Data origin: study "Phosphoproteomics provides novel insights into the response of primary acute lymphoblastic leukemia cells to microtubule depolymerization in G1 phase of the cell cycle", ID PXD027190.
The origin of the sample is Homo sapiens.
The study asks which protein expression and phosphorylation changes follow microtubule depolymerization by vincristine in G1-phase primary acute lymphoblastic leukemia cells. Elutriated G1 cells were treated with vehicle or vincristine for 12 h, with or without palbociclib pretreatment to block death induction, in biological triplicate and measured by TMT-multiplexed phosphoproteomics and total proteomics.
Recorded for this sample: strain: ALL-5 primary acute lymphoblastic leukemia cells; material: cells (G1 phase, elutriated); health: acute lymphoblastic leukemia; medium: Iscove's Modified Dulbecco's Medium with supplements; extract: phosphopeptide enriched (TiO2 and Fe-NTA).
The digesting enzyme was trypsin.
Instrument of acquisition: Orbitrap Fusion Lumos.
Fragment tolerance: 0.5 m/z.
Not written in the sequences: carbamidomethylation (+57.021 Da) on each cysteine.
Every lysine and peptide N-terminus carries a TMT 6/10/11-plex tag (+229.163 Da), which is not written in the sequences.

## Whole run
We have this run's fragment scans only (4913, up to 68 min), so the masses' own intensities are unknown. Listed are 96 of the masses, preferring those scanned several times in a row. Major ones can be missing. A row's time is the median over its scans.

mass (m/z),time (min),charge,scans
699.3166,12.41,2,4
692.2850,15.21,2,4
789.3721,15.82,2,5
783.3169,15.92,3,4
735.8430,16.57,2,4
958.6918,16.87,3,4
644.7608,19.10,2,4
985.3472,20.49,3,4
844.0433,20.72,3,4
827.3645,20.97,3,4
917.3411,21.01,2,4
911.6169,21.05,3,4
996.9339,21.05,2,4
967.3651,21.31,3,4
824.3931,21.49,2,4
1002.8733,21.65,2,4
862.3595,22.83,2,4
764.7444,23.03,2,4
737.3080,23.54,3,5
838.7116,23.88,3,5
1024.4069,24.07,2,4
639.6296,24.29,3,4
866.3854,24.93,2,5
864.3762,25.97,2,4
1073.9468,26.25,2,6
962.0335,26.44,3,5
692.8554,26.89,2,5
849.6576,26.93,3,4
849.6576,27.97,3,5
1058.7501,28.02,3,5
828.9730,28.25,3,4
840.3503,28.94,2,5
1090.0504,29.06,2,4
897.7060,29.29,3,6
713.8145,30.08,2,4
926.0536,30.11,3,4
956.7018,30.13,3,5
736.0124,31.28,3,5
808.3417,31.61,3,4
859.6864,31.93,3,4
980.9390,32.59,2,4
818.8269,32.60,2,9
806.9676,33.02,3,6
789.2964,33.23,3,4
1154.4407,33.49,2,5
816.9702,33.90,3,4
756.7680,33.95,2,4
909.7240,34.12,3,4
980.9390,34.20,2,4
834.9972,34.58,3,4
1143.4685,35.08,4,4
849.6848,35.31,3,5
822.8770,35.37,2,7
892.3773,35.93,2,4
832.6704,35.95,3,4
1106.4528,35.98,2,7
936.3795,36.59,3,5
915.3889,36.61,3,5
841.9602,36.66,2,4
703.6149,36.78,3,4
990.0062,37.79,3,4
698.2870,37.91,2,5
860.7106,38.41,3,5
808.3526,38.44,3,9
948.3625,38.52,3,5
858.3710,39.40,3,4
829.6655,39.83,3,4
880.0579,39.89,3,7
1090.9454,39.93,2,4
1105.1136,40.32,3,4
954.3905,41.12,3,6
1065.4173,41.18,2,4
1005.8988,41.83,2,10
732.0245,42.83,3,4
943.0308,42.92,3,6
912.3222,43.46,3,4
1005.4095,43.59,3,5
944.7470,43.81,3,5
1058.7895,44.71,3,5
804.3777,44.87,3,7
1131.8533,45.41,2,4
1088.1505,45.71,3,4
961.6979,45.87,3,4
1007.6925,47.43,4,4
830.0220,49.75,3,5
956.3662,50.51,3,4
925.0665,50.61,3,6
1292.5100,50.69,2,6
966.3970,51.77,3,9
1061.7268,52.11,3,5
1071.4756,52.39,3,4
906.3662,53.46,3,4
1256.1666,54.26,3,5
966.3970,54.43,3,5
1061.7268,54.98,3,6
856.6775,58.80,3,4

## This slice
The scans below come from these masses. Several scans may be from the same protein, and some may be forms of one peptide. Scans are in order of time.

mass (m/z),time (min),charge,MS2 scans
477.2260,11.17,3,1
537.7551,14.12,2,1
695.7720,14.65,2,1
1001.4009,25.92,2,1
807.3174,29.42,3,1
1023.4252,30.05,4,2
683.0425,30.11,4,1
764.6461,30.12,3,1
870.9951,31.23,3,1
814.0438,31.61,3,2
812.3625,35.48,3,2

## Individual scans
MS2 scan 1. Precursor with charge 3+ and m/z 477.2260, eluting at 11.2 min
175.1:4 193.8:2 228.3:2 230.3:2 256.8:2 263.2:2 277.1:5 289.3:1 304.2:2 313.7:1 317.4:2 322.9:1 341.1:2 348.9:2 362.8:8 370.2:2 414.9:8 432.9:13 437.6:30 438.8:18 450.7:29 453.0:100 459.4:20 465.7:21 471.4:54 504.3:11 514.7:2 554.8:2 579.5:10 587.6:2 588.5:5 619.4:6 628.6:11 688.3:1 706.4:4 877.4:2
Putative peptide: RS[Phospho]GNSDSIER (prob. 99%)
Source protein: Aprataxin (APTX, Q7Z2E3)
Annotation: 175.1 = y1, 228.3 = b2-H3PO4^2+, 304.2 = y2, 362.8 = b4^2+, 414.9 = b6-H3PO4^2+, 471.4 = p-H2O^3+, 504.3 = y4, 554.8 = b8-H2O^2+, 579.5 = b9-H3PO4^2+, 628.6 = b9^2+, 877.4 = y8

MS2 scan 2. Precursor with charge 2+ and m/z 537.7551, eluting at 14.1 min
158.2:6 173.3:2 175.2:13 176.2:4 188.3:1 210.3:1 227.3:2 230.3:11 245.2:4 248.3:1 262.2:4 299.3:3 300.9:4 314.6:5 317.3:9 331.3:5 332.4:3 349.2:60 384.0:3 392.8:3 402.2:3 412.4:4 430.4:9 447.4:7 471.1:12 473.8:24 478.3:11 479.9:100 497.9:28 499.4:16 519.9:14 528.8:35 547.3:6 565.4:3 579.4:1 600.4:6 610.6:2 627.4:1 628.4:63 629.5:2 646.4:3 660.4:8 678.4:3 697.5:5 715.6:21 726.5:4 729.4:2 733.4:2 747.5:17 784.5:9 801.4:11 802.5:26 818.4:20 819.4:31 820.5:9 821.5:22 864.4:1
Putative peptide: SIS[Phospho]ESSR (prob. 80%); S[Phospho]ISESSR (prob. 10%)
The peaks do not settle the modification site.
Source protein: Pinin (PNN, Q9H307) (or a close relative)
Annotation (best match): 158.2 = y1-NH3, 175.2 = y1, 245.2 = y2-NH3, 262.2 = y2, 317.3 = b1, 331.3 = y3-H2O, 349.2 = y3, 412.4 = b2-H2O, 430.4 = b2, 478.3 = y4, 499.4 = b3-H3PO4, 528.8 = p-H2O^2+, 547.3 = y5-H3PO4, 579.4 = b3-H2O, 628.4 = b4-H3PO4, 629.5 = b4-H3PO4 M+1, 660.4 = y6-H3PO4, 715.6 = b5-H3PO4, 726.5 = b4, 802.5 = b6-H3PO4

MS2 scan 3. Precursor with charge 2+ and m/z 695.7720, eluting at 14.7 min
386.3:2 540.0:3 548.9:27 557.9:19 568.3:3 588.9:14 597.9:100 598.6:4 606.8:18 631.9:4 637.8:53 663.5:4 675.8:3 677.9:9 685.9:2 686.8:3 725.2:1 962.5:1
Putative peptide: RS[Phospho]IS[Phospho]ESS[Phospho]R (prob. 35%); RS[Phospho]IS[Phospho]ES[Phospho]SR (prob. 30%); RS[Phospho]ISES[Phospho]S[Phospho]R (prob. 20%); other (prob. 15%)
The peaks do not settle the modification site.
Source protein: Pinin (PNN, Q9H307)
Annotation (best match): 386.3 = b1, 568.3 = b3-H3PO4, 686.8 = p-H2O^2+, 725.2 = y5, 962.5 = b5

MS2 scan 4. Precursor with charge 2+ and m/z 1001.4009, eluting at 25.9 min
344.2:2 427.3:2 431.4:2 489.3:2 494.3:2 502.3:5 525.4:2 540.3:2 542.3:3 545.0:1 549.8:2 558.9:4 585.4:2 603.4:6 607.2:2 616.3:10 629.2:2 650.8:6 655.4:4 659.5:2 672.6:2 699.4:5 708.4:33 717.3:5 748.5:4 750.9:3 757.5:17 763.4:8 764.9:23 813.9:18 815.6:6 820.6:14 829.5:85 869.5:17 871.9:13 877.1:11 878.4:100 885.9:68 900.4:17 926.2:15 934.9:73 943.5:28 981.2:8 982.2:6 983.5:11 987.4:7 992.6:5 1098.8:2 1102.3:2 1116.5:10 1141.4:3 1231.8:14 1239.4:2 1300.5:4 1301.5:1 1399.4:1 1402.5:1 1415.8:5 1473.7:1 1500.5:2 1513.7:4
Putative peptide: NSATCHSEDS[Phospho]DLEID (prob. 99%)
Source protein: Phosducin-like protein (PDCL, Q13371)
Annotation: 344.2 = b1, 489.3 = y4, 502.3 = b3, 558.9 = b8^2+, 603.4 = b4, 616.3 = b9^2+, 650.8 = b10-H3PO4^2+, 708.4 = b11-H3PO4^2+, 750.9 = y12^2+, 757.5 = b11^2+, 763.4 = b5, 764.9 = b12-H3PO4^2+, 813.9 = b12^2+, 829.5 = b13-H3PO4^2+, 869.5 = b13-H2O^2+, 878.4 = b13^2+, 885.9 = b14-H3PO4^2+, 900.4 = b6, 934.9 = b14^2+, 987.4 = b7, 992.6 = p-H2O^2+, 1116.5 = b8, 1141.4 = y10-H3PO4, 1231.8 = b9, 1300.5 = b10-H3PO4, 1301.5 = y11-H3PO4, 1402.5 = y12-H3PO4, 1415.8 = b11-H3PO4, 1473.7 = y13-H3PO4, 1513.7 = b11

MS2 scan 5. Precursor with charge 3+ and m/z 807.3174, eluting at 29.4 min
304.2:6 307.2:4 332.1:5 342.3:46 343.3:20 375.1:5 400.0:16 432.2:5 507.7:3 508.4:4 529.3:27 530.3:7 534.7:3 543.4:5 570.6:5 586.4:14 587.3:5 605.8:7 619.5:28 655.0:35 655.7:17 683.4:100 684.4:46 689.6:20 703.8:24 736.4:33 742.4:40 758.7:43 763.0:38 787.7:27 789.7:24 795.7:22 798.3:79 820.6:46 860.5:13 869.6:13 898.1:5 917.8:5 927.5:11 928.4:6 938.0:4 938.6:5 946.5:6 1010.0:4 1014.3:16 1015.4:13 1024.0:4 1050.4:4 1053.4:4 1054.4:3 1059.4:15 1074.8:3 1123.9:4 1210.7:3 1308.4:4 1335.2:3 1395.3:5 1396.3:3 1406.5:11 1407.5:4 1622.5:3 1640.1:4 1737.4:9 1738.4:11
Putative peptide: LPS[Phospho]DTDDS[Phospho]DASEDPGPGAER (prob. 75%); LPSDT[Phospho]DDS[Phospho]DASEDPGPGAER (prob. 20%)
The peaks do not settle the modification site.
Source protein: 18S rRNA aminocarboxypropyltransferase (TSR3, Q9UJK0)
Annotation (best match): 304.2 = y2, 342.3 = y7^2+, 375.1 = y3, 400.0 = y8^2+, 432.2 = y4, 507.7 = y10^2+, 529.3 = y5, 530.3 = y5 M+1, 543.4 = y11^2+, 586.4 = y6, 587.3 = y6 M+1, 619.5 = b9-H3PO4^2+, 655.0 = b10-H3PO4^2+, 683.4 = y7, 703.8 = b10^2+, 763.0 = b12-H3PO4^2+, 798.3 = y8, 820.6 = b13-H3PO4^2+, 860.5 = b13-H2O^2+, 869.6 = b13^2+, 917.8 = b14^2+, 927.5 = y9, 928.4 = y9 M+1, 938.6 = b6, 1010.0 = b18-H3PO4^2+, 1014.3 = y10, 1053.4 = b7, 1054.4 = b7 M+1, 1406.5 = b10, 1407.5 = b10 M+1, 1622.5 = b12, 1737.4 = b13, 1738.4 = b13 M+1

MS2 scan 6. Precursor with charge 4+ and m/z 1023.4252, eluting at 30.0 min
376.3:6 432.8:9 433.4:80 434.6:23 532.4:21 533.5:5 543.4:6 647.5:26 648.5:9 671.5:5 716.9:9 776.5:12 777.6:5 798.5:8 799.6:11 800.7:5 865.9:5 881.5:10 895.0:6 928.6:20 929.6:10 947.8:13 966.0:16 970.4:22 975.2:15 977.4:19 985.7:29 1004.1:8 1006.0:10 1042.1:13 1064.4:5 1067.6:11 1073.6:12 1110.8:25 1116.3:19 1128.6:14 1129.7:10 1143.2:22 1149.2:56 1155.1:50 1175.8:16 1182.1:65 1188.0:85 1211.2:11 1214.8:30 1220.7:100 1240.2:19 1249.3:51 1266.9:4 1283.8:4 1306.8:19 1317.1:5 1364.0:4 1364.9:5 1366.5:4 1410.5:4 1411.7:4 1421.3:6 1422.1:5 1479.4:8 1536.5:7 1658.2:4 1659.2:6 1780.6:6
Putative peptide: ALEQQEAES[Phospho]DSS[Phospho]DTEEKDDDDDDEEDVGK (prob. 35%); ALEQQEAES[Phospho]DS[Phospho]SDTEEKDDDDDDEEDVGK (prob. 35%); ALEQQEAESDS[Phospho]S[Phospho]DTEEKDDDDDDEEDVGK (prob. 10%); ALEQQEAES[Phospho]DSSDT[Phospho]EEKDDDDDDEEDVGK (prob. 10%)
The peaks do not settle the modification site.
Source protein: Protein MAK16 homolog (MAK16, Q9BXY0)
Annotation (best match): 376.3 = y1, 433.4 = y2, 532.4 = y3, 533.5 = y3 M+1, 543.4 = b3, 647.5 = y4, 648.5 = y4 M+1, 671.5 = b4, 776.5 = y5, 777.6 = y5 M+1, 798.5 = y12^2+, 799.6 = b5, 800.7 = b5 M+1, 928.6 = b6, 929.6 = b6 M+1, 1128.6 = b8, 1129.7 = b8 M+1, 1410.5 = b10, 1411.7 = b10 M+1, 1421.3 = b20^2+, 1536.5 = b22^2+, 1658.2 = b24^2+

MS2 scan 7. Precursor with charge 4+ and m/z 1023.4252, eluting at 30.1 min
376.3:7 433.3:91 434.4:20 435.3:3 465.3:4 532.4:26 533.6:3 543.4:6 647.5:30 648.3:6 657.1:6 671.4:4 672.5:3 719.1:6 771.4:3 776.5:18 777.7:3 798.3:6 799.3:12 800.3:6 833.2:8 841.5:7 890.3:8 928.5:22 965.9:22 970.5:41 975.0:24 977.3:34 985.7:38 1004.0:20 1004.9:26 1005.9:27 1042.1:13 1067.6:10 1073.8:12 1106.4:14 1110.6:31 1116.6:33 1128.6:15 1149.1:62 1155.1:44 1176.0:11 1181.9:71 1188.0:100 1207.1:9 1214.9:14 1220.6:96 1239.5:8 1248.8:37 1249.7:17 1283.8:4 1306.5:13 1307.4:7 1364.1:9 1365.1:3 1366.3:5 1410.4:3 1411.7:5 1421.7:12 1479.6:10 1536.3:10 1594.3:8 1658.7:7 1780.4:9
Putative peptide: ALEQQEAES[Phospho]DS[Phospho]SDTEEKDDDDDDEEDVGK (prob. 60%); ALEQQEAES[Phospho]DSS[Phospho]DTEEKDDDDDDEEDVGK (prob. 30%); ALEQQEAESDS[Phospho]S[Phospho]DTEEKDDDDDDEEDVGK (prob. 5%)
The peaks do not settle the modification site.
Source protein: Protein MAK16 homolog (MAK16, Q9BXY0)
Annotation (best match): 376.3 = y1, 433.3 = y2, 434.4 = y2 M+1, 532.4 = y3, 533.6 = y3 M+1, 543.4 = b3, 647.5 = y4, 648.3 = y4 M+1, 671.4 = b4, 776.5 = y5, 798.3 = y12^2+, 841.5 = b13-H3PO4^2+, 928.5 = b6, 977.3 = y13^2+, 1106.4 = y15^2+, 1110.6 = b8-H2O, 1128.6 = b8, 1248.8 = b17^2+, 1306.5 = b18^2+, 1479.6 = b11-H3PO4, 1536.3 = b22^2+, 1780.4 = b26^2+

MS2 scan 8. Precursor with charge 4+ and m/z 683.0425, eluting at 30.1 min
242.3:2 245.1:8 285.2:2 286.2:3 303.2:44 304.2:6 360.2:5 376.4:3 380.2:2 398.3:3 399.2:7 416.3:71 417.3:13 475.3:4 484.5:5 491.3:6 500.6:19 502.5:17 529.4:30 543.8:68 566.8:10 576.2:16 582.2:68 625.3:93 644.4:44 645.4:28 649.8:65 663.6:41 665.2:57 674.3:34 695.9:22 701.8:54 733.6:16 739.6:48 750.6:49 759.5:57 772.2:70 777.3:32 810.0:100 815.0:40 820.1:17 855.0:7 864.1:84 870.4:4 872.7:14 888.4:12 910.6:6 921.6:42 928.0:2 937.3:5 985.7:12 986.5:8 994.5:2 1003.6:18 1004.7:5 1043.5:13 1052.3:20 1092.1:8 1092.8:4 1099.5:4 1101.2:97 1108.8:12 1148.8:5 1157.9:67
Putative peptide: KTSS[Phospho]DDES[Phospho]EEDEDDLLQR (prob. 35%); KTS[Phospho]SDDES[Phospho]EEDEDDLLQR (prob. 35%); KT[Phospho]SSDDES[Phospho]EEDEDDLLQR (prob. 10%); KTS[Phospho]S[Phospho]DDESEEDEDDLLQR (prob. 5%); other (prob. 15%)
The peaks do not settle the modification site.
Source protein: U3 small nucleolar RNA-associated protein 18 homolog (UTP18, Q9Y5J1)
Annotation (best match): 285.2 = y2-H2O, 286.2 = y2-NH3, 303.2 = y2, 380.2 = y6^2+, 398.3 = y3-H2O, 416.3 = y3, 417.3 = y3 M+1, 502.5 = y8^2+, 529.4 = y4, 566.8 = y9^2+, 644.4 = y5, 750.6 = b9-H3PO4^2+, 759.5 = y6, 815.0 = b10-H3PO4^2+, 855.0 = b10-H2O^2+, 864.1 = b10^2+, 870.4 = y7-H2O, 872.7 = b11-H3PO4^2+, 888.4 = y7, 921.6 = b11^2+, 937.3 = b12-H3PO4^2+, 985.7 = b12^2+, 994.5 = b13-H3PO4^2+, 1003.6 = y8, 1004.7 = y8 M+1, 1043.5 = b13^2+, 1052.3 = b14-H3PO4^2+, 1092.1 = b14-H2O^2+, 1101.2 = b14^2+, 1108.8 = b15-H3PO4^2+, 1157.9 = b15^2+

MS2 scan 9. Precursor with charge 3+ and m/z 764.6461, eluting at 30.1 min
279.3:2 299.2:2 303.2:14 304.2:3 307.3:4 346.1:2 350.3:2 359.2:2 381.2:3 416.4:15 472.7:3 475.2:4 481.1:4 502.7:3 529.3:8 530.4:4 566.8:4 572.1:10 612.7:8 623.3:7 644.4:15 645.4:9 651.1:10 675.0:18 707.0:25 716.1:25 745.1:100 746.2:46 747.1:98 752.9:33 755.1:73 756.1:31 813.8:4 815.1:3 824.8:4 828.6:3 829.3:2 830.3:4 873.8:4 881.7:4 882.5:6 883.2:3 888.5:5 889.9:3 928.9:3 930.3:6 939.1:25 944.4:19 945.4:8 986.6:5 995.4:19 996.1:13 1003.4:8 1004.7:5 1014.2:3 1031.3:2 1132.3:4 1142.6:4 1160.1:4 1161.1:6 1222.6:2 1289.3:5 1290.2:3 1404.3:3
Putative peptide: TSS[Phospho]DDESEEDEDDLLQR (prob. 40%); TS[Phospho]SDDESEEDEDDLLQR (prob. 40%); T[Phospho]SSDDESEEDEDDLLQR (prob. 10%)
The peaks do not settle the modification site.
Source protein: U3 small nucleolar RNA-associated protein 18 homolog (UTP18, Q9Y5J1)
Annotation (best match): 303.2 = y2, 416.4 = y3, 529.3 = y4, 530.4 = y4 M+1, 566.8 = y9^2+, 572.1 = b8-H2O^2+ or b8-NH3^2+, 644.4 = y5, 675.0 = y11^2+, 824.8 = b12^2+, 882.5 = b13^2+, 888.5 = y7, 889.9 = b14-H3PO4^2+, 928.9 = y15-H2O^2+, 939.1 = b14^2+, 944.4 = b6, 945.4 = b6 M+1, 995.4 = b15^2+, 1031.3 = b7

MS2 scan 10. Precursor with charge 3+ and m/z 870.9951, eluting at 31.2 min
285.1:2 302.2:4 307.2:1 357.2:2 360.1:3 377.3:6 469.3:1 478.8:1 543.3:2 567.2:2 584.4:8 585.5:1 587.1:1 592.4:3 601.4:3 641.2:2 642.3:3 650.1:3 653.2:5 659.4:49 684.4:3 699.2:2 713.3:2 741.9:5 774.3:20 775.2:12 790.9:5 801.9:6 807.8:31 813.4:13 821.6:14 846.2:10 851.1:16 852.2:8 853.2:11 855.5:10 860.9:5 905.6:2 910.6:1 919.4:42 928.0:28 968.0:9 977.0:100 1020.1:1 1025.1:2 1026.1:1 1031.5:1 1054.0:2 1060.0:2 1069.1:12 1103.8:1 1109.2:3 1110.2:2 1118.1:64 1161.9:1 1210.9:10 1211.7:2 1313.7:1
Putative peptide: RVSADS[Phospho]EEDS[Phospho]DEQDPGQWDG (prob. 50%); RVS[Phospho]ADSEEDS[Phospho]DEQDPGQWDG (prob. 45%)
The peaks do not settle the modification site.
Source protein: WASP homolog-associated protein with actin, membranes and microtubules (WHAMM, Q8TF30)
Annotation (best match): 377.3 = y3, 592.4 = b8^2+, 642.3 = y6-NH3, 650.1 = b9^2+, 659.4 = y6, 684.4 = b10-H3PO4^2+, 741.9 = b11-H3PO4^2+, 774.3 = y7, 775.2 = y7 M+1, 790.9 = b11^2+, 855.5 = b12^2+, 919.4 = b13^2+, 928.0 = b14-H3PO4^2+, 968.0 = b14-H2O^2+, 977.0 = b14^2+, 1054.0 = b16^2+, 1069.1 = b17-H3PO4^2+, 1109.2 = b17-H2O^2+, 1118.1 = b17^2+, 1210.9 = b18^2+

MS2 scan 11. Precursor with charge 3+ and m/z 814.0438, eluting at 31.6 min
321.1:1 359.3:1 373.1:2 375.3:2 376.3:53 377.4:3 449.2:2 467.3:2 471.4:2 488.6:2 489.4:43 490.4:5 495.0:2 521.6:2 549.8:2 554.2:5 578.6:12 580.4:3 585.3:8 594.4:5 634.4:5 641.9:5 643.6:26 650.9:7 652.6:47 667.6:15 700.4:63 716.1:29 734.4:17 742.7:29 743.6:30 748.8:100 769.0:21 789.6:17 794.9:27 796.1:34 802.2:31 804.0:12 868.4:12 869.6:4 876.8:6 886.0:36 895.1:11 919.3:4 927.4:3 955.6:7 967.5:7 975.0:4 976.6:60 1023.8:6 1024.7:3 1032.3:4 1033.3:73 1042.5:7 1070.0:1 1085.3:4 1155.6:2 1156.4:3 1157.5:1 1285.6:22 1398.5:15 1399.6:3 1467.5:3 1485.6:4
Putative peptide: DNQES[Phospho]SDAELSSSEYIK (prob. 50%); DNQESS[Phospho]DAELSSSEYIK (prob. 45%)
The peaks do not settle the modification site.
Source protein: Chromosome alignment-maintaining phosphoprotein 1 (CHAMP1, Q96JM3)
Annotation (best match): 376.3 = y1, 377.4 = y1 M+1, 489.4 = y2, 490.4 = y2 M+1, 578.6 = y8^2+ or b8^2+, 594.4 = b9-H3PO4^2+, 650.9 = b10-H3PO4^2+, 652.6 = y3, 716.1 = b4, 734.4 = b11-H2O^2+, 743.6 = b11^2+, 868.4 = y5, 869.6 = y5 M+1, 886.0 = b14-H2O^2+, 895.1 = b14^2+, 955.6 = y6, 967.5 = b15-H2O^2+, 976.6 = b15^2+, 1023.8 = b16-H2O^2+, 1033.3 = b16^2+, 1042.5 = y7, 1085.3 = b7, 1155.6 = y8, 1156.4 = b8, 1157.5 = b8 M+1, 1285.6 = b9, 1398.5 = b10, 1399.6 = b10 M+1, 1467.5 = b11-H2O, 1485.6 = b11

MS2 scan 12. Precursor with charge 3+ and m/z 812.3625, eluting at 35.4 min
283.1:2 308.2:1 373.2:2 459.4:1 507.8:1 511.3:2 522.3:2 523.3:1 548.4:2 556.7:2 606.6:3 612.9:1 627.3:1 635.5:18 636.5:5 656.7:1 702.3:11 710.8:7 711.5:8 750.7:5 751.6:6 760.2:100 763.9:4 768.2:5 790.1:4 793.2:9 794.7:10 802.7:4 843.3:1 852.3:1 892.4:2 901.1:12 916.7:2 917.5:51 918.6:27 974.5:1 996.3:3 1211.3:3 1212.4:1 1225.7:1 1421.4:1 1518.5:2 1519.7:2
Putative peptide: EYIPGQPPLSQSS[Phospho]DSS[Phospho]PTR (prob. 60%); EYIPGQPPLSQSSDS[Phospho]S[Phospho]PTR (prob. 10%); EYIPGQPPLSQS[Phospho]SDSS[Phospho]PTR (prob. 10%); EYIPGQPPLSQSS[Phospho]DS[Phospho]SPTR (prob. 10%)
The peaks do not settle the modification site.
Source protein: Bifunctional glutamate/proline--tRNA ligase (EPRS1, P07814)
Annotation (best match): 606.6 = y10^2+, 635.5 = b3, 636.5 = b3 M+1, 702.3 = y12-H2O^2+, 710.8 = y13-H3PO4^2+, 711.5 = y12^2+ or b11-H2O^2+, 750.7 = y13-H2O^2+, 760.2 = y13^2+, 763.9 = b12^2+, 901.1 = y16^2+, 917.5 = b6, 918.6 = b6 M+1, 996.3 = y8, 1211.3 = y10, 1212.4 = y10 M+1, 1518.5 = y13, 1519.7 = y13 M+1

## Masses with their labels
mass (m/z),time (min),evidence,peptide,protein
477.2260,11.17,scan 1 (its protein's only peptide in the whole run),RS[Phospho]GNSDSIER,APTX (rests on one peptide)
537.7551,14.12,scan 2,SIS[Phospho]ESSR (site uncertain),PNN (or a close relative)
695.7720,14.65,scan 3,RS[Phospho]IS[Phospho]ESS[Phospho]R (site uncertain),PNN
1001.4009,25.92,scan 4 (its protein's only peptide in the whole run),NSATCHSEDS[Phospho]DLEID,PDCL (rests on one peptide)
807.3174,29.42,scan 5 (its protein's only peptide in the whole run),LPS[Phospho]DTDDS[Phospho]DASEDPGPGAER (site uncertain),TSR3 (rests on one peptide)
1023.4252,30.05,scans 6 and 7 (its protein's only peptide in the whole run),ALEQQEAES[Phospho]DS[Phospho]SDTEEKDDDDDDEEDVGK (site uncertain),MAK16 (rests on one peptide)
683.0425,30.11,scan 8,KTSS[Phospho]DDES[Phospho]EEDEDDLLQR (site uncertain),UTP18
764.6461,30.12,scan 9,TSS[Phospho]DDESEEDEDDLLQR (site uncertain),UTP18
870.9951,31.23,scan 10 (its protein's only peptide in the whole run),RVSADS[Phospho]EEDS[Phospho]DEQDPGQWDG (site uncertain),WHAMM (rests on one peptide)
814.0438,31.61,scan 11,DNQES[Phospho]SDAELSSSEYIK (site uncertain),CHAMP1
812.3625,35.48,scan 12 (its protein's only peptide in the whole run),EYIPGQPPLSQSS[Phospho]DSS[Phospho]PTR (site uncertain),EPRS1 (rests on one peptide)

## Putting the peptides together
- Scans 2 and 3: 2 peptides of Pinin (PNN, Q9H307). These scans cover residues 689-696 of its 717 residues. 1 of the peptides could also come from a close relative.
- Scans 8 and 9: 2 peptides of U3 small nucleolar RNA-associated protein 18 homolog (UTP18, Q9Y5J1). These scans cover residues 203-220 of its 556 residues.